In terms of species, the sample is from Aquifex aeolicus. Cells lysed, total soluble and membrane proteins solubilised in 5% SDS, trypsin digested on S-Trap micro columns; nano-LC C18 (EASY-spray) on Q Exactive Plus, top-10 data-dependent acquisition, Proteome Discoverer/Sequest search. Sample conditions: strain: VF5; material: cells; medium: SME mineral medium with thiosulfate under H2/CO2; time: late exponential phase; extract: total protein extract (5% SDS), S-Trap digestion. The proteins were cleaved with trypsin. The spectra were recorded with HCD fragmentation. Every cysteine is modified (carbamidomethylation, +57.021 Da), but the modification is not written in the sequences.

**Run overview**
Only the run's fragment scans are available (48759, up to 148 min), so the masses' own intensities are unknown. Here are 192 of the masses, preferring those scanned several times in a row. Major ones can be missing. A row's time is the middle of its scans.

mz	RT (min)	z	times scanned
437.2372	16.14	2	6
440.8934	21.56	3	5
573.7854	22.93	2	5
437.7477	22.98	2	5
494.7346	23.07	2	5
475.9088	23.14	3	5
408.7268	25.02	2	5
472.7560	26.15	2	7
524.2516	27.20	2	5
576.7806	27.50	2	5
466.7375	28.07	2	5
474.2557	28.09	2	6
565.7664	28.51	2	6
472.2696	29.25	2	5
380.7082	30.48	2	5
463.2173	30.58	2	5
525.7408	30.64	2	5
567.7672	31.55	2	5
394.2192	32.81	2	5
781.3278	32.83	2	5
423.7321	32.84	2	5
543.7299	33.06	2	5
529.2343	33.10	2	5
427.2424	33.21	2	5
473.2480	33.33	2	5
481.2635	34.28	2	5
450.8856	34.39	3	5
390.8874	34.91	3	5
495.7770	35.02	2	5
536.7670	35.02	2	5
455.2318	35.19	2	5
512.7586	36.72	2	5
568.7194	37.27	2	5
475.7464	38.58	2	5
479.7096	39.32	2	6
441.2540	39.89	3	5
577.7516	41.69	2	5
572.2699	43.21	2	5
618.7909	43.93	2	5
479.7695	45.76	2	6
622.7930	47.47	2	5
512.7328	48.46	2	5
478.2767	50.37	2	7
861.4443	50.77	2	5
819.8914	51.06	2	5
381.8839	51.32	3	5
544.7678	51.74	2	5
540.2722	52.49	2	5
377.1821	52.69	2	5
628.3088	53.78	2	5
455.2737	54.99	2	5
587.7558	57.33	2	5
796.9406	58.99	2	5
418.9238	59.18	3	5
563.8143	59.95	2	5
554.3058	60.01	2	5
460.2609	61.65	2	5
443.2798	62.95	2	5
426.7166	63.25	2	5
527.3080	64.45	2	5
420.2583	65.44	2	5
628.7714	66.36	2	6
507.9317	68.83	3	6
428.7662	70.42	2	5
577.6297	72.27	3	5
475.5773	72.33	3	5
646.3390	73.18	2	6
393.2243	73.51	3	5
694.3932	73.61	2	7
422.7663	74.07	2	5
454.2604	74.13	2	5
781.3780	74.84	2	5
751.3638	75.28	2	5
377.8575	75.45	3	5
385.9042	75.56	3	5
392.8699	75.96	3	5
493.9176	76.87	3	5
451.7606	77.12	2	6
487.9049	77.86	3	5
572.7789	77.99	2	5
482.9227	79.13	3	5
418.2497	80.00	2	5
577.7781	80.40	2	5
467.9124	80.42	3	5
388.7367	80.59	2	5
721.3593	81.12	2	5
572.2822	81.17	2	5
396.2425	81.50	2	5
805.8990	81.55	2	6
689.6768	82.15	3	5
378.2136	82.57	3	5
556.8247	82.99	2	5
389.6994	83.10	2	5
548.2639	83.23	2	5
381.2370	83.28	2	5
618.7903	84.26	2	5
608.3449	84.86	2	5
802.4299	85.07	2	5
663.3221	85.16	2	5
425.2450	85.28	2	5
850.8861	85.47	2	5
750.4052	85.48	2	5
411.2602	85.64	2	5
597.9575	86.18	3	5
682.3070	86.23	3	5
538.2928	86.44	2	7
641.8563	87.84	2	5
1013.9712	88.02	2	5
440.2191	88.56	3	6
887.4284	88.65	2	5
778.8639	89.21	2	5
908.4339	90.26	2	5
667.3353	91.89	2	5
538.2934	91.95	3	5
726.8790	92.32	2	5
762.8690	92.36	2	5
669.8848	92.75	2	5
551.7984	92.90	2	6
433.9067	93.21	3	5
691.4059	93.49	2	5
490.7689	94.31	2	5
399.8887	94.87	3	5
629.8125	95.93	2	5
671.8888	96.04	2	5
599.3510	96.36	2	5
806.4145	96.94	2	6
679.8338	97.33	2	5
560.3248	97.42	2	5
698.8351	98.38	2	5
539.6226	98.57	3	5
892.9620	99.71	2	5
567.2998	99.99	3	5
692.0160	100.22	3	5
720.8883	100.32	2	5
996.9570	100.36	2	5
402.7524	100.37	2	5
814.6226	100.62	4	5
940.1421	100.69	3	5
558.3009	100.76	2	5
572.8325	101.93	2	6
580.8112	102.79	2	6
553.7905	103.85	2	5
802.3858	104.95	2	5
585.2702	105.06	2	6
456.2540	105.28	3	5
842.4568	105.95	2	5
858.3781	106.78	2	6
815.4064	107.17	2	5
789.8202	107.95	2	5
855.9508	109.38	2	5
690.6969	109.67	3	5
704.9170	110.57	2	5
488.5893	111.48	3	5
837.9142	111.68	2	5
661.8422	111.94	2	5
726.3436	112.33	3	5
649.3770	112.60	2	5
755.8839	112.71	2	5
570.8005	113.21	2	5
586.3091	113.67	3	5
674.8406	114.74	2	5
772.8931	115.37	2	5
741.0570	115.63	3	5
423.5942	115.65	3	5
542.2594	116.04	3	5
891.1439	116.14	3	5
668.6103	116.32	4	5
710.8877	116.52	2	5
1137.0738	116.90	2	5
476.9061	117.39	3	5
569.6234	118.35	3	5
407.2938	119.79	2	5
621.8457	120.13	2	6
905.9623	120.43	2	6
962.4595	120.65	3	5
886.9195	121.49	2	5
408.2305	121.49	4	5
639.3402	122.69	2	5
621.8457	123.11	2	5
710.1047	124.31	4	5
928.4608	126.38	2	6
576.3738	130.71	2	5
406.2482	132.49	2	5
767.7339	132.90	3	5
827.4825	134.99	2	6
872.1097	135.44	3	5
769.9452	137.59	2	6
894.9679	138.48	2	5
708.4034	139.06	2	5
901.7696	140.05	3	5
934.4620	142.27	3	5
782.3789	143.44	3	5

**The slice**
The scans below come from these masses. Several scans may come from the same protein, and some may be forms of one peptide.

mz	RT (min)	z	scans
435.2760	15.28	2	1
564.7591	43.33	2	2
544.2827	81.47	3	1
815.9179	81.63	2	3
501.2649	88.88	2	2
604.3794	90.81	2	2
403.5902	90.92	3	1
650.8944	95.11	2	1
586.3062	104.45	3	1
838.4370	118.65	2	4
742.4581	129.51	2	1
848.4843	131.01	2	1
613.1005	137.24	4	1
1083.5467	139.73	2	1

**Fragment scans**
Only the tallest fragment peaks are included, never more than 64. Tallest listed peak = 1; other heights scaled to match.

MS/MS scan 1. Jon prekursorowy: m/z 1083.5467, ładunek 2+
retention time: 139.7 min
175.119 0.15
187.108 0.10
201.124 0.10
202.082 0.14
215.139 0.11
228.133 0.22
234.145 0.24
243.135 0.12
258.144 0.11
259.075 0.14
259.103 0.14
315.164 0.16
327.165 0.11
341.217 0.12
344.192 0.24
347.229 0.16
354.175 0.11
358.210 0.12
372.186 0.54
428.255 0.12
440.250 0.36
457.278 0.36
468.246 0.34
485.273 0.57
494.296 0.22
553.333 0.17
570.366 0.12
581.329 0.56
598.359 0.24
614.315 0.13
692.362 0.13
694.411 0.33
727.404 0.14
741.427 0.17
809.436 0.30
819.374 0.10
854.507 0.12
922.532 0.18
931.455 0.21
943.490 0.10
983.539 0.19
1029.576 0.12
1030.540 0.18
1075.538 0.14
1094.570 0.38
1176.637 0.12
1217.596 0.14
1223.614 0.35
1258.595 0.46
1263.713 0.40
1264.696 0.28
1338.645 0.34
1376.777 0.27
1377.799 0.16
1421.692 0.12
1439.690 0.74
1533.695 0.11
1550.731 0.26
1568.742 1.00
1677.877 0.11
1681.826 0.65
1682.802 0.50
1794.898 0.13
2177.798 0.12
Best candidate: IGSNLLETDEGDIDLSFLSK
P(correct): 99%
Annotated peaks:
175.119 0.15 [?]
187.108 0.10 [?]
201.124 0.10 [internal LS]
202.082 0.14 [internal SN]
215.139 0.11 [internal LE-CO]
228.133 0.22 [internal NL]
234.145 0.24 [y2]
243.135 0.12 [internal LE]
258.144 0.11 [b3]
259.075 0.14 [?]
259.103 0.14 [internal GSN]
315.164 0.16 [internal SNL]
327.165 0.11 [?]
341.217 0.12 [internal NLL]
344.192 0.24 [a4]
347.229 0.16 [y3]
354.175 0.11 [b4-H2O]
358.210 0.12 [?]
372.186 0.54 [b4]
428.255 0.12 [?]
440.250 0.36 [?]
457.278 0.36 [a5]
468.246 0.34 [b5-NH3]
485.273 0.57 [b5]
494.296 0.22 [y4]
553.333 0.17 [?]
570.366 0.12 [?]
581.329 0.56 [y5]
598.359 0.24 [b6]
614.315 0.13 [?]
692.362 0.13 [?]
694.411 0.33 [y6]
727.404 0.14 [b7]
741.427 0.17 [?]
809.436 0.30 [y7]
819.374 0.10 [?]
854.507 0.12 [?]
922.532 0.18 [y8]
931.455 0.21 [?]
943.490 0.10 [?]
983.539 0.19 [?]
1029.576 0.12 [?]
1030.540 0.18 [?]
1075.538 0.14 [?]
1094.570 0.38 [y10]
1176.637 0.12 [?]
1217.596 0.14 [?]
1223.614 0.35 [y11]
1258.595 0.46 [?]
1263.713 0.40 [?]
1264.696 0.28 [?]
1338.645 0.34 [y12]
1376.777 0.27 [?]
1377.799 0.16 [?]
1421.692 0.12 [y13-H2O]
1439.690 0.74 [y13]
1533.695 0.11 [?]
1550.731 0.26 [y14-H2O]
1568.742 1.00 [y14]
1677.877 0.11 [?]
1681.826 0.65 [y15]
1682.802 0.50 [?]
1794.898 0.13 [y16]
2177.798 0.12 [?]

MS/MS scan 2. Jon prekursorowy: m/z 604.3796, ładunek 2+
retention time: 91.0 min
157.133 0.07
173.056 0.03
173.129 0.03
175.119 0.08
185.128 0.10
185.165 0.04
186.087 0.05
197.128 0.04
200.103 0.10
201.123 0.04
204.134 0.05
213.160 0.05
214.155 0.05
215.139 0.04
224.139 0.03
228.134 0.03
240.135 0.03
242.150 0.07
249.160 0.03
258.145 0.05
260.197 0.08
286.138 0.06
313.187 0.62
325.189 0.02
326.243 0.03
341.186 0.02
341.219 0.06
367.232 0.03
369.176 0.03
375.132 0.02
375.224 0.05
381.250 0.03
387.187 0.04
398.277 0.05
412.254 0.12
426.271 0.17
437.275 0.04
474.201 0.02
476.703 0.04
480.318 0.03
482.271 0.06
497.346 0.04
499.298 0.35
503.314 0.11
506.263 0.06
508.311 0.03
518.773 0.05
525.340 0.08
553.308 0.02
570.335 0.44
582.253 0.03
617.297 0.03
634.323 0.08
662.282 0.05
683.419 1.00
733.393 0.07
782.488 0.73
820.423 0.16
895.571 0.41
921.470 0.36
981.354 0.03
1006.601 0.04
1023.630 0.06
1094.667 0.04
Best candidate: IAQLVIAPVQR
P(correct): 99%
Annotated peaks:
157.133 0.07 [a2]
173.056 0.03 [?]
173.129 0.03 [?]
175.119 0.08 [y1]
185.128 0.10 [b2]
185.165 0.04 [internal LV-CO]
186.087 0.05 [?]
197.128 0.04 [internal PV]
200.103 0.10 [internal AQ]
201.123 0.04 [?]
204.134 0.05 [?]
213.160 0.05 [internal LV]
214.155 0.05 [internal QL-CO]
215.139 0.04 [?]
224.139 0.03 [?]
228.134 0.03 [internal VQ]
240.135 0.03 [?]
242.150 0.07 [internal QL]
249.160 0.03 [?]
258.145 0.05 [?]
260.197 0.08 [?]
286.138 0.06 [?]
313.187 0.62 [b3]
325.189 0.02 [internal PVQ]
326.243 0.03 [internal LVI]
341.186 0.02 [?]
341.219 0.06 [internal QLV]
367.232 0.03 [?]
369.176 0.03 [?]
375.132 0.02 [?]
375.224 0.05 [?]
381.250 0.03 [internal VIAP]
387.187 0.04 [?]
398.277 0.05 [a4]
412.254 0.12 [internal AQLV]
426.271 0.17 [b4]
437.275 0.04 [?]
474.201 0.02 [?]
476.703 0.04 [?]
480.318 0.03 [?]
482.271 0.06 [y4-NH3]
497.346 0.04 [a5]
499.298 0.35 [y4]
503.314 0.11 [?]
506.263 0.06 [?]
508.311 0.03 [b5-NH3]
518.773 0.05 [?]
525.340 0.08 [b5]
553.308 0.02 [y5-NH3]
570.335 0.44 [y5]
582.253 0.03 [?]
617.297 0.03 [?]
634.323 0.08 [?]
662.282 0.05 [?]
683.419 1.00 [y6]
733.393 0.07 [?]
782.488 0.73 [y7]
820.423 0.16 [?]
895.571 0.41 [y8]
921.470 0.36 [?]
981.354 0.03 [?]
1006.601 0.04 [y9-NH3]
1023.630 0.06 [y9]
1094.667 0.04 [y10]
Apparently also in the isolation window: DGITSVQMDIK, charge 2, m/z 603.80; its peaks: b2 at 173.06 | y2 at 260.20 | b3 at 286.14 | y3 at 375.22 | b4 at 387.19 | y4 at 506.26 | y5 at 634.32 | y6 at 733.39 | y7 at 820.42 | y8 at 921.47

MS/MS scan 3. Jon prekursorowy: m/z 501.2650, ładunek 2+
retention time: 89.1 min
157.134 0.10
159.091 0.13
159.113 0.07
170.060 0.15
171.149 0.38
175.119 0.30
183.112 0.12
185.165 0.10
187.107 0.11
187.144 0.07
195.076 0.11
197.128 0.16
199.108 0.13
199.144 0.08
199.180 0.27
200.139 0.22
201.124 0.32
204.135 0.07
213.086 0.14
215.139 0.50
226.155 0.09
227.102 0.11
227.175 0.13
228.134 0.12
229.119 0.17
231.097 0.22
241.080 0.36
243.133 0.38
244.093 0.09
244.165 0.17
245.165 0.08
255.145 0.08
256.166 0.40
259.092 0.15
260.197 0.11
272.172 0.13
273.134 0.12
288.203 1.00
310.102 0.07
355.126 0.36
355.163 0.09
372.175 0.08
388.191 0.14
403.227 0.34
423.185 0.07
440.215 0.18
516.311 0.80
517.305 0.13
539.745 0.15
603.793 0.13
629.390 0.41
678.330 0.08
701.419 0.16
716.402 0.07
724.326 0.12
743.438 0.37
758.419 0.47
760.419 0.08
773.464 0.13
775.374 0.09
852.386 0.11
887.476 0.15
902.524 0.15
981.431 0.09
Best candidate: EENILDLR
P(correct): 99%
Annotated peaks:
157.134 0.10 [?]
159.091 0.13 [?]
159.113 0.07 [?]
170.060 0.15 [?]
171.149 0.38 [?]
175.119 0.30 [y1]
183.112 0.12 [?]
185.165 0.10 [?]
187.107 0.11 [?]
187.144 0.07 [?]
195.076 0.11 [?]
197.128 0.16 [?]
199.108 0.13 [?]
199.144 0.08 [?]
199.180 0.27 [?]
200.139 0.22 [?]
201.124 0.32 [?]
204.135 0.07 [?]
213.086 0.14 [?]
215.139 0.50 [?]
226.155 0.09 [?]
227.102 0.11 [?]
227.175 0.13 [?]
228.134 0.12 [?]
229.119 0.17 [?]
231.097 0.22 [a2]
241.080 0.36 [b2-H2O]
243.133 0.38 [?]
244.093 0.09 [?]
244.165 0.17 [?]
245.165 0.08 [?]
255.145 0.08 [?]
256.166 0.40 [?]
259.092 0.15 [b2]
260.197 0.11 [?]
272.172 0.13 [?]
273.134 0.12 [?]
288.203 1.00 [y2]
310.102 0.07 [?]
355.126 0.36 [b3-H2O]
355.163 0.09 [?]
372.175 0.08 [?]
388.191 0.14 [?]
403.227 0.34 [y3]
423.185 0.07 [?]
440.215 0.18 [?]
516.311 0.80 [y4]
517.305 0.13 [?]
539.745 0.15 [?]
603.793 0.13 [?]
629.390 0.41 [y5]
678.330 0.08 [?]
701.419 0.16 [?]
716.402 0.07 [?]
724.326 0.12 [?]
743.438 0.37 [y6]
758.419 0.47 [?]
760.419 0.08 [?]
773.464 0.13 [?]
775.374 0.09 [?]
852.386 0.11 [?]
887.476 0.15 [?]
902.524 0.15 [?]
981.431 0.09 [?]

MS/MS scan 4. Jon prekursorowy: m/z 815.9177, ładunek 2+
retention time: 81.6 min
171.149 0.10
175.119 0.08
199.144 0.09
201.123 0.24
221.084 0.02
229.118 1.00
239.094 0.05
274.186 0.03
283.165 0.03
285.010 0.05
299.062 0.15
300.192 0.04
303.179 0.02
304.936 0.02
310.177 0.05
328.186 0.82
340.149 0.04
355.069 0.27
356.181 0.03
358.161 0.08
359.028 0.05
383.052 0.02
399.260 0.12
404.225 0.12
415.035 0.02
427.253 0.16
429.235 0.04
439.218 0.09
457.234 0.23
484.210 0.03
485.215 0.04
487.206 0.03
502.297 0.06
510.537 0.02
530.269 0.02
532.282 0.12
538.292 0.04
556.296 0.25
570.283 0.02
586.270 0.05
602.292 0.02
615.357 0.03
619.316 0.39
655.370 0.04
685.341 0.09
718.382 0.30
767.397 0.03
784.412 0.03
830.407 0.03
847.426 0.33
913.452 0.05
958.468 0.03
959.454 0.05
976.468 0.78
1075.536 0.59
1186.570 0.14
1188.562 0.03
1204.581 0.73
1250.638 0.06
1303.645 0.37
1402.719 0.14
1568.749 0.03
Best candidate: VEVVEVEEVSQTQR
P(correct): 99%
Annotated peaks:
171.149 0.10 [internal VV-CO]
175.119 0.08 [y1]
199.144 0.09 [internal VV]
201.123 0.24 [a2]
221.084 0.02 [?]
229.118 1.00 [b2]
239.094 0.05 [?]
274.186 0.03 [?]
283.165 0.03 [?]
285.010 0.05 [?]
299.062 0.15 [?]
300.192 0.04 [a3]
303.179 0.02 [y2]
304.936 0.02 [?]
310.177 0.05 [b3-H2O]
328.186 0.82 [b3]
340.149 0.04 [internal EVE-H2O]
355.069 0.27 [?]
356.181 0.03 [?]
358.161 0.08 [internal EVE]
359.028 0.05 [?]
383.052 0.02 [?]
399.260 0.12 [a4]
404.225 0.12 [y3]
415.035 0.02 [?]
427.253 0.16 [b4]
429.235 0.04 [?]
439.218 0.09 [?]
457.234 0.23 [?]
484.210 0.03 [?]
485.215 0.04 [?]
487.206 0.03 [internal EVEE]
502.297 0.06 [?]
510.537 0.02 [?]
530.269 0.02 [?]
532.282 0.12 [y4]
538.292 0.04 [b5-H2O]
556.296 0.25 [b5]
570.283 0.02 [?]
586.270 0.05 [?]
602.292 0.02 [y5-NH3]
615.357 0.03 [?]
619.316 0.39 [y5]
655.370 0.04 [b6]
685.341 0.09 [?]
718.382 0.30 [y6]
767.397 0.03 [?]
784.412 0.03 [b7]
830.407 0.03 [y7-NH3]
847.426 0.33 [y7]
913.452 0.05 [b8]
958.468 0.03 [y8-H2O]
959.454 0.05 [?]
976.468 0.78 [y8]
1075.536 0.59 [y9]
1186.570 0.14 [y10-H2O]
1188.562 0.03 [?]
1204.581 0.73 [y10]
1250.638 0.06 [?]
1303.645 0.37 [y11]
1402.719 0.14 [y12]
1568.749 0.03 [?]

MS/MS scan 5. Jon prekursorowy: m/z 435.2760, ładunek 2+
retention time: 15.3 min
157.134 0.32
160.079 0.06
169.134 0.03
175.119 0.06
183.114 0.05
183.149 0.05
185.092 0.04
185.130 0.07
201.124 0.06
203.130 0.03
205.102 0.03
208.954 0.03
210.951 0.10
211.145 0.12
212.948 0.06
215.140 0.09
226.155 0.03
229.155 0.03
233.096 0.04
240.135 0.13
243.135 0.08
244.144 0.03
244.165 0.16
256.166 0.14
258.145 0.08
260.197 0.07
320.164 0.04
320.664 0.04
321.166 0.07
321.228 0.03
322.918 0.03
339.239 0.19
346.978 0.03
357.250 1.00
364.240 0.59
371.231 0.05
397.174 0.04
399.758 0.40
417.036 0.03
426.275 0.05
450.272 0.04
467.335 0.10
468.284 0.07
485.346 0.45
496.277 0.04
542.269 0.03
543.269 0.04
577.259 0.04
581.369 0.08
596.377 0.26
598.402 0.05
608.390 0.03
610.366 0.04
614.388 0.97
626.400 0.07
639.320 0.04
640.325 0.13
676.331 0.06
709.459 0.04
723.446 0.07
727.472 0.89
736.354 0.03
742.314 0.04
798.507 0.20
Best candidate: AAIEKPLK
P(correct): 99%
Annotated peaks:
157.134 0.32 [internal AI-CO]
160.079 0.06 [?]
169.134 0.03 [?]
175.119 0.06 [?]
183.114 0.05 [?]
183.149 0.05 [internal PL-CO]
185.092 0.04 [?]
185.130 0.07 [internal AI]
201.124 0.06 [?]
203.130 0.03 [?]
205.102 0.03 [?]
208.954 0.03 [?]
210.951 0.10 [?]
211.145 0.12 [internal PL]
212.948 0.06 [?]
215.140 0.09 [internal IE-CO]
226.155 0.03 [internal KP]
229.155 0.03 [?]
233.096 0.04 [?]
240.135 0.13 [internal EK-H2O]
243.135 0.08 [internal IE]
244.144 0.03 [?]
244.165 0.16 [?]
256.166 0.14 [b3]
258.145 0.08 [internal EK]
260.197 0.07 [y2]
320.164 0.04 [?]
320.664 0.04 [?]
321.166 0.07 [?]
321.228 0.03 [?]
322.918 0.03 [?]
339.239 0.19 [y3-H2O]
346.978 0.03 [?]
357.250 1.00 [y3]
364.240 0.59 [y6 2+]
371.231 0.05 [internal IEK]
397.174 0.04 [?]
399.758 0.40 [y7 2+]
417.036 0.03 [?]
426.275 0.05 [p-H2O 2+]
450.272 0.04 [?]
467.335 0.10 [y4-H2O]
468.284 0.07 [internal IEKP]
485.346 0.45 [y4]
496.277 0.04 [b5-NH3]
542.269 0.03 [?]
543.269 0.04 [?]
577.259 0.04 [?]
581.369 0.08 [?]
596.377 0.26 [y5-H2O]
598.402 0.05 [?]
608.390 0.03 [?]
610.366 0.04 [?]
614.388 0.97 [y5]
626.400 0.07 [?]
639.320 0.04 [?]
640.325 0.13 [?]
676.331 0.06 [?]
709.459 0.04 [y6-H2O]
723.446 0.07 [b7]
727.472 0.89 [y6]
736.354 0.03 [?]
742.314 0.04 [?]
798.507 0.20 [y7]

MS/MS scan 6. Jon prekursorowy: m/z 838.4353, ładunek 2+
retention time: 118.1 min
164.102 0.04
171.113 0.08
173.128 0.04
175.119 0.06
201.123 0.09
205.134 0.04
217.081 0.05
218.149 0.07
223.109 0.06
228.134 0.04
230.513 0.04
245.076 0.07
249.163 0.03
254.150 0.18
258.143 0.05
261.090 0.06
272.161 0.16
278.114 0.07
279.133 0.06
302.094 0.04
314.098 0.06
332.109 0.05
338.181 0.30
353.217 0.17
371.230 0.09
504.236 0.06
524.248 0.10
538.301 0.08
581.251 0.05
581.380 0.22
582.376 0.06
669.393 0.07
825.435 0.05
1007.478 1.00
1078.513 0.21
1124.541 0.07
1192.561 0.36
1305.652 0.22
Best candidate: GLTVLNAPGTIDADYR
P(correct): 99%
Annotated peaks:
164.102 0.04 [?]
171.113 0.08 [b2]
173.128 0.04 [internal TV-CO]
175.119 0.06 [y1]
201.123 0.09 [internal TV]
205.134 0.04 [?]
217.081 0.05 [?]
218.149 0.07 [?]
223.109 0.06 [?]
228.134 0.04 [internal LN]
230.513 0.04 [?]
245.076 0.07 [?]
249.163 0.03 [?]
254.150 0.18 [b3-H2O]
258.143 0.05 [?]
261.090 0.06 [?]
272.161 0.16 [b3]
278.114 0.07 [?]
279.133 0.06 [?]
302.094 0.04 [?]
314.098 0.06 [?]
332.109 0.05 [?]
338.181 0.30 [y2]
353.217 0.17 [b4-H2O]
371.230 0.09 [b4]
504.236 0.06 [y9 2+]
524.248 0.10 [y4]
538.301 0.08 [?]
581.251 0.05 [?]
581.380 0.22 [?]
582.376 0.06 [?]
669.393 0.07 [b7]
825.435 0.05 [?]
1007.478 1.00 [y9]
1078.513 0.21 [y10]
1124.541 0.07 [?]
1192.561 0.36 [y11]
1305.652 0.22 [y12]

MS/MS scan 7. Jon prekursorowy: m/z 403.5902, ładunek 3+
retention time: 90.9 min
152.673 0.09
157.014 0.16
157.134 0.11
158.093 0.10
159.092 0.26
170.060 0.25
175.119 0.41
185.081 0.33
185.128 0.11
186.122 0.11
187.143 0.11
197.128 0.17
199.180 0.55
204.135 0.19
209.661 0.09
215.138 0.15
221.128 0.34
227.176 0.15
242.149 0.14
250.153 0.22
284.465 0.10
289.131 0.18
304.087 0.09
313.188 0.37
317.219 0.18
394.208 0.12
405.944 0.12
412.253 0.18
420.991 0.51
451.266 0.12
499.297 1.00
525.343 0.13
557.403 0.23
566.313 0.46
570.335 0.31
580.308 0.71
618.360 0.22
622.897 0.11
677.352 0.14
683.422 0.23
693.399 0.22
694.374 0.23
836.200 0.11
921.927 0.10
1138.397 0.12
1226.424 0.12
Best candidate: IAQLVIAPVQR with an M+1 precursor
P(correct): 99%
Annotated peaks:
152.673 0.09 [?]
157.014 0.16 [?]
157.134 0.11 [a2]
158.093 0.10 [y1-NH3]
159.092 0.26 [?]
170.060 0.25 [?]
175.119 0.41 [y1]
185.081 0.33 [?]
185.128 0.11 [b2]
186.122 0.11 [?]
187.143 0.11 [?]
197.128 0.17 [?]
199.180 0.55 [?]
204.135 0.19 [?]
209.661 0.09 [?]
215.138 0.15 [?]
221.128 0.34 [?]
227.176 0.15 [?]
242.149 0.14 [?]
250.153 0.22 [y4 2+]
284.465 0.10 [?]
289.131 0.18 [?]
304.087 0.09 [?]
313.188 0.37 [b3]
317.219 0.18 [?]
394.208 0.12 [?]
405.944 0.12 [?]
412.253 0.18 [internal AQLV]
420.991 0.51 [?]
451.266 0.12 [?]
499.297 1.00 [y4]
525.343 0.13 [b5]
557.403 0.23 [?]
566.313 0.46 [?]
570.335 0.31 [y5]
580.308 0.71 [?]
618.360 0.22 [?]
622.897 0.11 [?]
677.352 0.14 [?]
683.422 0.23 [y6]
693.399 0.22 [?]
694.374 0.23 [?]
836.200 0.11 [?]
921.927 0.10 [?]
1138.397 0.12 [?]
1226.424 0.12 [?]

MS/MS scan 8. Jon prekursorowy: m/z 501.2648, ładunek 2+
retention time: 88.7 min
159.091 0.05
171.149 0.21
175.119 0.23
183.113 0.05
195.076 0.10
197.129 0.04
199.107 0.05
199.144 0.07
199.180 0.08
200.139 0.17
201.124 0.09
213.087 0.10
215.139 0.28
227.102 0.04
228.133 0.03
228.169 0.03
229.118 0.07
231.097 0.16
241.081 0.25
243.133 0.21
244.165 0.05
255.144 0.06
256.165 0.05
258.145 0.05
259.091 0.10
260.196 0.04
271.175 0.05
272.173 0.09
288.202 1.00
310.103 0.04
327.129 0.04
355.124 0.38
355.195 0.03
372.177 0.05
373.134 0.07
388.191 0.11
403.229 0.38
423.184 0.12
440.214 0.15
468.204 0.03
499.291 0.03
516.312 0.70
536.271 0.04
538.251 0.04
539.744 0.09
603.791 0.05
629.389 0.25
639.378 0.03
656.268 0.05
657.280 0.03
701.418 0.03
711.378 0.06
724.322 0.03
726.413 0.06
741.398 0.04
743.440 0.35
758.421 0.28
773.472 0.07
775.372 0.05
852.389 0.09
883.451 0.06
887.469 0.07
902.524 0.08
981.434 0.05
Same precursor as scan 3 and at about the same time. Recurring here: scan 3's b2, y1, y2, y3, y4, y5 and y6.
Best candidate: EENILDLR
P(correct): 99%
Annotated peaks:
159.091 0.05 [?]
171.149 0.21 [?]
175.119 0.23 [y1]
183.113 0.05 [?]
195.076 0.10 [?]
197.129 0.04 [?]
199.107 0.05 [?]
199.144 0.07 [?]
199.180 0.08 [?]
200.139 0.17 [internal NI-CO]
201.124 0.09 [internal LD-CO]
213.087 0.10 [?]
215.139 0.28 [?]
227.102 0.04 [?]
228.133 0.03 [internal NI]
228.169 0.03 [?]
229.118 0.07 [internal LD]
231.097 0.16 [a2]
241.081 0.25 [b2-H2O]
243.133 0.21 [?]
244.165 0.05 [?]
255.144 0.06 [?]
256.165 0.05 [?]
258.145 0.05 [?]
259.091 0.10 [b2]
260.196 0.04 [?]
271.175 0.05 [y2-NH3]
272.173 0.09 [?]
288.202 1.00 [y2]
310.103 0.04 [?]
327.129 0.04 [?]
355.124 0.38 [b3-H2O]
355.195 0.03 [?]
372.177 0.05 [?]
373.134 0.07 [b3]
388.191 0.11 [?]
403.229 0.38 [y3]
423.184 0.12 [?]
440.214 0.15 [?]
468.204 0.03 [b4-H2O]
499.291 0.03 [y4-NH3]
516.312 0.70 [y4]
536.271 0.04 [?]
538.251 0.04 [?]
539.744 0.09 [?]
603.791 0.05 [?]
629.389 0.25 [y5]
639.378 0.03 [?]
656.268 0.05 [?]
657.280 0.03 [?]
701.418 0.03 [?]
711.378 0.06 [?]
724.322 0.03 [?]
726.413 0.06 [y6-NH3]
741.398 0.04 [?]
743.440 0.35 [y6]
758.421 0.28 [?]
773.472 0.07 [?]
775.372 0.05 [?]
852.389 0.09 [?]
883.451 0.06 [?]
887.469 0.07 [?]
902.524 0.08 [?]
981.434 0.05 [?]

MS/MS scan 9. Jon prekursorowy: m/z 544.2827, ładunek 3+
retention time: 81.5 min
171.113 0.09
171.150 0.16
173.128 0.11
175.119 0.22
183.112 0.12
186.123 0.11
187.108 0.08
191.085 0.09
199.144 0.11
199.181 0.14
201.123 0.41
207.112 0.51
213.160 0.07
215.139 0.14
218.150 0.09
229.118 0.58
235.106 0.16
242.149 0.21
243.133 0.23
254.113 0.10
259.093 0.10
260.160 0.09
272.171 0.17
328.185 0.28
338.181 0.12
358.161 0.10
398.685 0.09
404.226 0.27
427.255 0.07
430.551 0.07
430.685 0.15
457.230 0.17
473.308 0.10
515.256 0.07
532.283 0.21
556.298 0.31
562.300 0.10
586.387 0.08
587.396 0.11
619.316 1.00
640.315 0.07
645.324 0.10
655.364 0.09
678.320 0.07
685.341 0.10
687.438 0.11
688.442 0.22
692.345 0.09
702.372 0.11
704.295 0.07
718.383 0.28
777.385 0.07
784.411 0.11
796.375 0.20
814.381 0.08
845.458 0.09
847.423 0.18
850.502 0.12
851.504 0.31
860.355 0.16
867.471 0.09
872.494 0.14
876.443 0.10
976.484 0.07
The same neutral mass as scan 4, in a different charge state and at about the same time. The peaks in common include scan 4's b6, b7, y1, y3, y4, y5, y6 and y7.
Best candidate: VEVVEVEEVSQTQR
P(correct): 99%
Annotated peaks:
171.113 0.09 [?]
171.150 0.16 [?]
173.128 0.11 [?]
175.119 0.22 [y1]
183.112 0.12 [?]
186.123 0.11 [?]
187.108 0.08 [?]
191.085 0.09 [?]
199.144 0.11 [?]
199.181 0.14 [?]
201.123 0.41 [a2]
207.112 0.51 [?]
213.160 0.07 [?]
215.139 0.14 [?]
218.150 0.09 [?]
229.118 0.58 [b2]
235.106 0.16 [?]
242.149 0.21 [?]
243.133 0.23 [?]
254.113 0.10 [?]
259.093 0.10 [?]
260.160 0.09 [?]
272.171 0.17 [?]
328.185 0.28 [b3]
338.181 0.12 [?]
358.161 0.10 [internal EVE]
398.685 0.09 [?]
404.226 0.27 [y3]
427.255 0.07 [b4]
430.551 0.07 [?]
430.685 0.15 [?]
457.230 0.17 [internal EVVE]
473.308 0.10 [?]
515.256 0.07 [y4-NH3]
532.283 0.21 [y4]
556.298 0.31 [b5]
562.300 0.10 [?]
586.387 0.08 [?]
587.396 0.11 [?]
619.316 1.00 [y5]
640.315 0.07 [?]
645.324 0.10 [?]
655.364 0.09 [b6]
678.320 0.07 [?]
685.341 0.10 [?]
687.438 0.11 [?]
688.442 0.22 [?]
692.345 0.09 [?]
702.372 0.11 [?]
704.295 0.07 [?]
718.383 0.28 [y6]
777.385 0.07 [?]
784.411 0.11 [b7]
796.375 0.20 [?]
814.381 0.08 [?]
845.458 0.09 [?]
847.423 0.18 [y7]
850.502 0.12 [?]
851.504 0.31 [?]
860.355 0.16 [?]
867.471 0.09 [?]
872.494 0.14 [?]
876.443 0.10 [?]
976.484 0.07 [?]

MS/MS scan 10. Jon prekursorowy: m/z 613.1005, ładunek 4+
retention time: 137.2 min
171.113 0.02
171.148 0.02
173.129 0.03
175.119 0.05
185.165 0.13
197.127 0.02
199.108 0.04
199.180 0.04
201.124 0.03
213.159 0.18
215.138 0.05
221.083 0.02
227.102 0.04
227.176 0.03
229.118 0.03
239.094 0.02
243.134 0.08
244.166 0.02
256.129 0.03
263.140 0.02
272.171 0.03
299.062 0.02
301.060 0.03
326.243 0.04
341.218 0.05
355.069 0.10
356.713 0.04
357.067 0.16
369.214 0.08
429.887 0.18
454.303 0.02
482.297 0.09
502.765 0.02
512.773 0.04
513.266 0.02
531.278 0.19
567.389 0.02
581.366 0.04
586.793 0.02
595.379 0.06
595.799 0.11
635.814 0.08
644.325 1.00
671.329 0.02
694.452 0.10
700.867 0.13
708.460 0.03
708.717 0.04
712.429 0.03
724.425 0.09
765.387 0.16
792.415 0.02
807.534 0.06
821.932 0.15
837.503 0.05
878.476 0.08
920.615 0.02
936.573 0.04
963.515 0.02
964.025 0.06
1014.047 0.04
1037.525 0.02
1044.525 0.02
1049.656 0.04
Best candidate: VLIPTGLILEIPEGYEGQVRPR
P(correct): 99%
Annotated peaks:
171.113 0.02 [internal GL]
171.148 0.02 [?]
173.129 0.03 [?]
175.119 0.05 [y1]
185.165 0.13 [a2]
197.127 0.02 [?]
199.108 0.04 [internal PT]
199.180 0.04 [internal LI-CO]
201.124 0.03 [?]
213.159 0.18 [b2]
215.138 0.05 [internal LE-CO]
221.083 0.02 [?]
227.102 0.04 [internal PE]
227.176 0.03 [internal LI]
229.118 0.03 [?]
239.094 0.02 [?]
243.134 0.08 [internal LE]
244.166 0.02 [?]
256.129 0.03 [internal PTG]
263.140 0.02 [?]
272.171 0.03 [y2]
299.062 0.02 [?]
301.060 0.03 [?]
326.243 0.04 [b3]
341.218 0.05 [?]
355.069 0.10 [?]
356.713 0.04 [y6 2+]
357.067 0.16 [?]
369.214 0.08 [internal IPTG]
429.887 0.18 [y11 3+]
454.303 0.02 [?]
482.297 0.09 [internal PTGLI]
502.765 0.02 [y8 2+]
512.773 0.04 [?]
513.266 0.02 [?]
531.278 0.19 [y9 2+]
567.389 0.02 [?]
581.366 0.04 [b6]
586.793 0.02 [y10-H2O 2+]
595.379 0.06 [internal PTGLIL]
595.799 0.11 [y10 2+]
635.814 0.08 [y11-NH3 2+]
644.325 1.00 [y11 2+]
671.329 0.02 [?]
694.452 0.10 [b7]
700.867 0.13 [y12 2+]
708.460 0.03 [?]
708.717 0.04 [y19 3+]
712.429 0.03 [y6]
724.425 0.09 [?]
765.387 0.16 [y13 2+]
792.415 0.02 [?]
807.534 0.06 [b8]
821.932 0.15 [y14 2+]
837.503 0.05 [?]
878.476 0.08 [y15 2+]
920.615 0.02 [b9]
936.573 0.04 [?]
963.515 0.02 [y17 2+]
964.025 0.06 [?]
1014.047 0.04 [y18 2+]
1037.525 0.02 [?]
1044.525 0.02 [y9-NH3]
1049.656 0.04 [b10]

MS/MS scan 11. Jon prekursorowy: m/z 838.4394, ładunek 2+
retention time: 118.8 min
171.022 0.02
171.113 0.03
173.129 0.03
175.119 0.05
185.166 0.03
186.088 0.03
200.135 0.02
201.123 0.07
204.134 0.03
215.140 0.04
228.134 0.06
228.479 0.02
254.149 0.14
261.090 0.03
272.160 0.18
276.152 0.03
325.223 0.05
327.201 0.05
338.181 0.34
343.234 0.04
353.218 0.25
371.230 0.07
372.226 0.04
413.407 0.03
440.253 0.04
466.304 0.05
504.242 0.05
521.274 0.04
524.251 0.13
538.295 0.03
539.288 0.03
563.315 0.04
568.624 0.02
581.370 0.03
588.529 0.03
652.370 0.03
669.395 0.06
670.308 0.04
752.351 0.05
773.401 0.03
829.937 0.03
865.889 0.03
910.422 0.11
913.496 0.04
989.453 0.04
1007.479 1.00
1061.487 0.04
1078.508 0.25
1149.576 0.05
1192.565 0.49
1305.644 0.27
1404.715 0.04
Same precursor as scan 6. The peaks in common include scan 6's y1, y2, y4, y9, y9 2+, y10, y11 and y12.
Best candidate: GLTVLNAPGTIDADYR
P(correct): 99%
Annotated peaks:
171.022 0.02 [?]
171.113 0.03 [b2]
173.129 0.03 [internal TV-CO]
175.119 0.05 [y1]
185.166 0.03 [?]
186.088 0.03 [internal NA]
200.135 0.02 [?]
201.123 0.07 [internal TV]
204.134 0.03 [?]
215.140 0.04 [internal LT]
228.134 0.06 [internal LN]
228.479 0.02 [?]
254.149 0.14 [b3-H2O]
261.090 0.03 [?]
272.160 0.18 [b3]
276.152 0.03 [?]
325.223 0.05 [?]
327.201 0.05 [internal VLN]
338.181 0.34 [y2]
343.234 0.04 [a4]
353.218 0.25 [b4-H2O]
371.230 0.07 [b4]
372.226 0.04 [?]
413.407 0.03 [?]
440.253 0.04 [?]
466.304 0.05 [b5-H2O]
504.242 0.05 [y9 2+]
521.274 0.04 [?]
524.251 0.13 [y4]
538.295 0.03 [?]
539.288 0.03 [?]
563.315 0.04 [?]
568.624 0.02 [?]
581.370 0.03 [?]
588.529 0.03 [?]
652.370 0.03 [b7-NH3]
669.395 0.06 [b7]
670.308 0.04 [?]
752.351 0.05 [y6]
773.401 0.03 [?]
829.937 0.03 [p-NH3 2+]
865.889 0.03 [?]
910.422 0.11 [y8]
913.496 0.04 [?]
989.453 0.04 [y9-H2O]
1007.479 1.00 [y9]
1061.487 0.04 [y10-NH3]
1078.508 0.25 [y10]
1149.576 0.05 [?]
1192.565 0.49 [y11]
1305.644 0.27 [y12]
1404.715 0.04 [y13]

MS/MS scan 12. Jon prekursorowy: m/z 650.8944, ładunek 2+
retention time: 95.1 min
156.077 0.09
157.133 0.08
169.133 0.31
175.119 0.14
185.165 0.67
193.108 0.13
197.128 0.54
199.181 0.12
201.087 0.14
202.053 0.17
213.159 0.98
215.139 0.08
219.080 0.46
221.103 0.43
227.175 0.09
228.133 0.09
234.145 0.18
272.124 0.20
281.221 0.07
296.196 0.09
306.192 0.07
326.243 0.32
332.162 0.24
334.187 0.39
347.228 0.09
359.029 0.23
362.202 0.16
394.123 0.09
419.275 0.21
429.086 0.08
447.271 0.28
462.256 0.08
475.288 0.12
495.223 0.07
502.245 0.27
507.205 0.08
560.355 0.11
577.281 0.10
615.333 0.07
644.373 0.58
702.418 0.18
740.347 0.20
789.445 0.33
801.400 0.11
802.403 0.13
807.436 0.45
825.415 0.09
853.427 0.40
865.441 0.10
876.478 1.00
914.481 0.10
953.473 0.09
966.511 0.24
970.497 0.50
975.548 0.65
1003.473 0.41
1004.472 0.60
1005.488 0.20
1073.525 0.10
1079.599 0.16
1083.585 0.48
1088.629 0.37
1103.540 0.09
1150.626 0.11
Best candidate: VLIVSSGAVLSGAK
P(correct): 99%
Annotated peaks:
156.077 0.09 [?]
157.133 0.08 [?]
169.133 0.31 [?]
175.119 0.14 [?]
185.165 0.67 [a2]
193.108 0.13 [?]
197.128 0.54 [?]
199.181 0.12 [?]
201.087 0.14 [?]
202.053 0.17 [?]
213.159 0.98 [b2]
215.139 0.08 [?]
219.080 0.46 [?]
221.103 0.43 [?]
227.175 0.09 [?]
228.133 0.09 [internal GAV]
234.145 0.18 [?]
272.124 0.20 [?]
281.221 0.07 [?]
296.196 0.09 [?]
306.192 0.07 [?]
326.243 0.32 [b3]
332.162 0.24 [?]
334.187 0.39 [?]
347.228 0.09 [?]
359.029 0.23 [?]
362.202 0.16 [y4]
394.123 0.09 [?]
419.275 0.21 [?]
429.086 0.08 [?]
447.271 0.28 [?]
462.256 0.08 [?]
475.288 0.12 [y5]
495.223 0.07 [?]
502.245 0.27 [?]
507.205 0.08 [?]
560.355 0.11 [?]
577.281 0.10 [?]
615.333 0.07 [?]
644.373 0.58 [?]
702.418 0.18 [y8]
740.347 0.20 [?]
789.445 0.33 [y9]
801.400 0.11 [?]
802.403 0.13 [?]
807.436 0.45 [?]
825.415 0.09 [?]
853.427 0.40 [?]
865.441 0.10 [?]
876.478 1.00 [y10]
914.481 0.10 [?]
953.473 0.09 [?]
966.511 0.24 [?]
970.497 0.50 [?]
975.548 0.65 [y11]
1003.473 0.41 [?]
1004.472 0.60 [?]
1005.488 0.20 [?]
1073.525 0.10 [?]
1079.599 0.16 [?]
1083.585 0.48 [?]
1088.629 0.37 [y12]
1103.540 0.09 [?]
1150.626 0.11 [?]
Apparently also in the isolation window: AM[+15.9949]IYYPLTTGR, charge 2, m/z 651.33; its peaks: y1 at 175.12 | b2 at 219.08 | b3 at 332.16 | b4 at 495.22 | y6 at 644.37 | y7 at 807.44 | y8 at 970.50 | y9 at 1083.59

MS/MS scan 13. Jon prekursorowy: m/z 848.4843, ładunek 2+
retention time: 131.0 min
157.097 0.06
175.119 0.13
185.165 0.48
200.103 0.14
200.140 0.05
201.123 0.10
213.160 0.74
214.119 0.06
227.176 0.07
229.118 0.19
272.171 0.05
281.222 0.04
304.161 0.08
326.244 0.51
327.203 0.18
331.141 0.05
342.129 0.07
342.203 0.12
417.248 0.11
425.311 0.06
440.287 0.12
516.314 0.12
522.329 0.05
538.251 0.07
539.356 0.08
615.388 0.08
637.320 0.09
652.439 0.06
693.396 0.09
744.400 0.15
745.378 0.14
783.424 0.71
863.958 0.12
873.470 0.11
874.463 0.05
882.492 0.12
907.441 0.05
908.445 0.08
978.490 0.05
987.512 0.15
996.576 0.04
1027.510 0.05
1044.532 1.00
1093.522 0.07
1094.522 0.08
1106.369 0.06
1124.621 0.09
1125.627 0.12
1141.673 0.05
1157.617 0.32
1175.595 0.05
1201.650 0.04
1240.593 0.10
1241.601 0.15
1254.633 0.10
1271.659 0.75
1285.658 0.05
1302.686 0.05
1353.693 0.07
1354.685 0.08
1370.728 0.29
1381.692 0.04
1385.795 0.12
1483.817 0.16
Best candidate: VILVNLGNEEVVIER
P(correct): 99%
Annotated peaks:
157.097 0.06 [?]
175.119 0.13 [y1]
185.165 0.48 [a2]
200.103 0.14 [?]
200.140 0.05 [?]
201.123 0.10 [internal EV-CO]
213.160 0.74 [b2]
214.119 0.06 [internal VN]
227.176 0.07 [internal IL]
229.118 0.19 [internal EV]
272.171 0.05 [?]
281.222 0.04 [?]
304.161 0.08 [y2]
326.244 0.51 [b3]
327.203 0.18 [internal LVN]
331.141 0.05 [?]
342.129 0.07 [?]
342.203 0.12 [internal VIE]
417.248 0.11 [y3]
425.311 0.06 [b4]
440.287 0.12 [internal ILVN]
516.314 0.12 [y4]
522.329 0.05 [b5-NH3]
538.251 0.07 [?]
539.356 0.08 [b5]
615.388 0.08 [y5]
637.320 0.09 [?]
652.439 0.06 [b6]
693.396 0.09 [?]
744.400 0.15 [?]
745.378 0.14 [?]
783.424 0.71 [?]
863.958 0.12 [?]
873.470 0.11 [y7]
874.463 0.05 [?]
882.492 0.12 [?]
907.441 0.05 [?]
908.445 0.08 [?]
978.490 0.05 [?]
987.512 0.15 [y8]
996.576 0.04 [?]
1027.510 0.05 [y9-NH3]
1044.532 1.00 [y9]
1093.522 0.07 [?]
1094.522 0.08 [?]
1106.369 0.06 [?]
1124.621 0.09 [?]
1125.627 0.12 [?]
1141.673 0.05 [?]
1157.617 0.32 [y10]
1175.595 0.05 [?]
1201.650 0.04 [?]
1240.593 0.10 [?]
1241.601 0.15 [?]
1254.633 0.10 [y11-NH3]
1271.659 0.75 [y11]
1285.658 0.05 [?]
1302.686 0.05 [?]
1353.693 0.07 [y12-NH3]
1354.685 0.08 [y12-NH3 13C]
1370.728 0.29 [y12]
1381.692 0.04 [?]
1385.795 0.12 [?]
1483.817 0.16 [y13]

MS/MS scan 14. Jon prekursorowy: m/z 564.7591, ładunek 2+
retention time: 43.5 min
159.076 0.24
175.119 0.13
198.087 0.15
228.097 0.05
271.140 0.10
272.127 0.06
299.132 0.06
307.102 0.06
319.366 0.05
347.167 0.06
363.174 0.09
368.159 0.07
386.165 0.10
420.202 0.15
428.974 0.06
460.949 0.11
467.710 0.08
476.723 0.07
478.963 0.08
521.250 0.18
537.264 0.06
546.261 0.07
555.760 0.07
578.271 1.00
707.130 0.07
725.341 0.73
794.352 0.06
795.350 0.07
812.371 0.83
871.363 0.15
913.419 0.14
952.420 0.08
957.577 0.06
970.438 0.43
Best candidate: GTGTSFGTGGMR
P(correct): 99%
Annotated peaks:
159.076 0.24 [b2]
175.119 0.13 [y1]
198.087 0.15 [b3-H2O]
228.097 0.05 [?]
271.140 0.10 [?]
272.127 0.06 [?]
299.132 0.06 [b4-H2O]
307.102 0.06 [?]
319.366 0.05 [?]
347.167 0.06 [?]
363.174 0.09 [?]
368.159 0.07 [?]
386.165 0.10 [b5-H2O]
420.202 0.15 [y4]
428.974 0.06 [?]
460.949 0.11 [?]
467.710 0.08 [?]
476.723 0.07 [y10-H2O 2+]
478.963 0.08 [?]
521.250 0.18 [y5]
537.264 0.06 [?]
546.261 0.07 [?]
555.760 0.07 [?]
578.271 1.00 [y6]
707.130 0.07 [?]
725.341 0.73 [y7]
794.352 0.06 [?]
795.350 0.07 [y8-NH3]
812.371 0.83 [y8]
871.363 0.15 [?]
913.419 0.14 [y9]
952.420 0.08 [?]
957.577 0.06 [?]
970.438 0.43 [y10]

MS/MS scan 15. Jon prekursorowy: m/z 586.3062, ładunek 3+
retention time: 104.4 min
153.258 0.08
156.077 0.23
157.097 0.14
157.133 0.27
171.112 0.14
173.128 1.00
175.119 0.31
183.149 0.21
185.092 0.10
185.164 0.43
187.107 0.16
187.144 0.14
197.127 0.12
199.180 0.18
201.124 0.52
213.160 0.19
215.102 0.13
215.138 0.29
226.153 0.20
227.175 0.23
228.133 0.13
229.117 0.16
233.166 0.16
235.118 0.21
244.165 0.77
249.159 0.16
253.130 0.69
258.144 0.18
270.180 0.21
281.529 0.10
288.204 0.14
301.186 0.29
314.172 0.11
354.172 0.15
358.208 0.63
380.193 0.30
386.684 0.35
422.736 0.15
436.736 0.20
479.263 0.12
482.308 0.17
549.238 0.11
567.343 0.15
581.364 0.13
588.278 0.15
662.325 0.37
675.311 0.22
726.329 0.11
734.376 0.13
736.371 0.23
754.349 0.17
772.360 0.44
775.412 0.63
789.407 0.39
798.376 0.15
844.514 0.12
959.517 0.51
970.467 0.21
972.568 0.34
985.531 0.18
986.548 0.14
Best candidate: LPHAQDLPLPSYATPH
P(correct): 99%
Annotated peaks:
153.258 0.08 [?]
156.077 0.23 [y1]
157.097 0.14 [?]
157.133 0.27 [?]
171.112 0.14 [?]
173.128 1.00 [?]
175.119 0.31 [?]
183.149 0.21 [a2]
185.092 0.10 [?]
185.164 0.43 [?]
187.107 0.16 [?]
187.144 0.14 [?]
197.127 0.12 [?]
199.180 0.18 [?]
201.124 0.52 [?]
213.160 0.19 [?]
215.102 0.13 [?]
215.138 0.29 [?]
226.153 0.20 [?]
227.175 0.23 [?]
228.133 0.13 [?]
229.117 0.16 [?]
233.166 0.16 [?]
235.118 0.21 [y2-H2O]
244.165 0.77 [?]
249.159 0.16 [?]
253.130 0.69 [y2]
258.144 0.18 [?]
270.180 0.21 [?]
281.529 0.10 [?]
288.204 0.14 [?]
301.186 0.29 [?]
314.172 0.11 [?]
354.172 0.15 [y3]
358.208 0.63 [?]
380.193 0.30 [?]
386.684 0.35 [y7 2+]
422.736 0.15 [?]
436.736 0.20 [b8 2+]
479.263 0.12 [?]
482.308 0.17 [?]
549.238 0.11 [internal PHAQD]
567.343 0.15 [?]
581.364 0.13 [?]
588.278 0.15 [y5]
662.325 0.37 [b6]
675.311 0.22 [y6]
726.329 0.11 [?]
734.376 0.13 [?]
736.371 0.23 [?]
754.349 0.17 [y7-H2O]
772.360 0.44 [y7]
775.412 0.63 [b7]
789.407 0.39 [?]
798.376 0.15 [?]
844.514 0.12 [?]
959.517 0.51 [?]
970.467 0.21 [?]
972.568 0.34 [?]
985.531 0.18 [?]
986.548 0.14 [?]

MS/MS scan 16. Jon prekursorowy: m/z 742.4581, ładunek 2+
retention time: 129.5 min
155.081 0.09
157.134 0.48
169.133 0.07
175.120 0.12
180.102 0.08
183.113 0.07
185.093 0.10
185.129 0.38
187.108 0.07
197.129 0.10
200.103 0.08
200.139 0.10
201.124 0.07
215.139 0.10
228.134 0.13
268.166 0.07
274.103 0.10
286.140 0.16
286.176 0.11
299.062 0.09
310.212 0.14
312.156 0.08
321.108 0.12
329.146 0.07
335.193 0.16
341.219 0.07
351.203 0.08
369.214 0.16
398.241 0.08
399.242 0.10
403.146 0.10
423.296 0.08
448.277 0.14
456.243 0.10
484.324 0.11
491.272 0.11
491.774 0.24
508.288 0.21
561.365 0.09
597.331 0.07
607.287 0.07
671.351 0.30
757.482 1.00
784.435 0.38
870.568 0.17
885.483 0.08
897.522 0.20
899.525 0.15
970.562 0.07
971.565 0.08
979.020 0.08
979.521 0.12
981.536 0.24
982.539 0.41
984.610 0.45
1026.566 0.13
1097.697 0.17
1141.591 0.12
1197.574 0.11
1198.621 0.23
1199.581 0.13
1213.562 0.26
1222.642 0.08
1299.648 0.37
Best candidate: LATTLNIPVIITSK
P(correct): 99%
Annotated peaks:
155.081 0.09 [?]
157.134 0.48 [a2]
169.133 0.07 [?]
175.120 0.12 [?]
180.102 0.08 [?]
183.113 0.07 [?]
185.093 0.10 [?]
185.129 0.38 [b2]
187.108 0.07 [?]
197.129 0.10 [?]
200.103 0.08 [?]
200.139 0.10 [?]
201.124 0.07 [?]
215.139 0.10 [?]
228.134 0.13 [?]
268.166 0.07 [b3-H2O]
274.103 0.10 [?]
286.140 0.16 [?]
286.176 0.11 [b3]
299.062 0.09 [?]
310.212 0.14 [internal IPV]
312.156 0.08 [?]
321.108 0.12 [?]
329.146 0.07 [?]
335.193 0.16 [y3]
341.219 0.07 [internal LNI]
351.203 0.08 [?]
369.214 0.16 [b4-H2O]
398.241 0.08 [?]
399.242 0.10 [?]
403.146 0.10 [?]
423.296 0.08 [internal IPVI]
448.277 0.14 [y4]
456.243 0.10 [?]
484.324 0.11 [?]
491.272 0.11 [?]
491.774 0.24 [?]
508.288 0.21 [?]
561.365 0.09 [y5]
597.331 0.07 [?]
607.287 0.07 [?]
671.351 0.30 [?]
757.482 1.00 [y7]
784.435 0.38 [?]
870.568 0.17 [y8]
885.483 0.08 [?]
897.522 0.20 [?]
899.525 0.15 [?]
970.562 0.07 [?]
971.565 0.08 [?]
979.020 0.08 [?]
979.521 0.12 [?]
981.536 0.24 [?]
982.539 0.41 [?]
984.610 0.45 [y9]
1026.566 0.13 [?]
1097.697 0.17 [y10]
1141.591 0.12 [?]
1197.574 0.11 [?]
1198.621 0.23 [?]
1199.581 0.13 [?]
1213.562 0.26 [?]
1222.642 0.08 [?]
1299.648 0.37 [?]

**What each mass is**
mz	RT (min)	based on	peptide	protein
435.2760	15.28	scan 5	AAIEKPLK	dut
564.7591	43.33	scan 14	GTGTSFGTGGMR	proB
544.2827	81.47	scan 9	VEVVEVEEVSQTQR	dut
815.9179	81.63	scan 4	VEVVEVEEVSQTQR	dut
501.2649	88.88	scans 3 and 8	EENILDLR	proB
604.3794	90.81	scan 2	IAQLVIAPVQR	dut
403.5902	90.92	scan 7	IAQLVIAPVQR with an M+1 precursor	dut
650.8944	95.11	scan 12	VLIVSSGAVLSGAK	proB
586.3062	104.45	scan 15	LPHAQDLPLPSYATPH	dut
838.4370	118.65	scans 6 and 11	GLTVLNAPGTIDADYR	dut
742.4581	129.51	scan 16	LATTLNIPVIITSK	proB
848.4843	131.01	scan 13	VILVNLGNEEVVIER	dut
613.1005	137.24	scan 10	VLIPTGLILEIPEGYEGQVRPR	dut
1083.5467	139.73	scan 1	IGSNLLETDEGDIDLSFLSK	proB

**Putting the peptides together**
- Scans 1, 3, 8, 12, 14 and 16: 5 peptides of Glutamate 5-kinase (proB, O67209). These scans cover residues 7-26, 41-54, 195-206 and 214-235 of its 356 residues.
- Scans 2, 4, 5, 6, 7, 9, 10, 11, 13 and 15: 7 peptides of Deoxyuridine 5'-triphosphate nucleotidohydrolase (dut, O66592). These scans cover residues 11-26, 34-41, 48-69, 77-92, 97-111 and 115-139 of its 150 residues.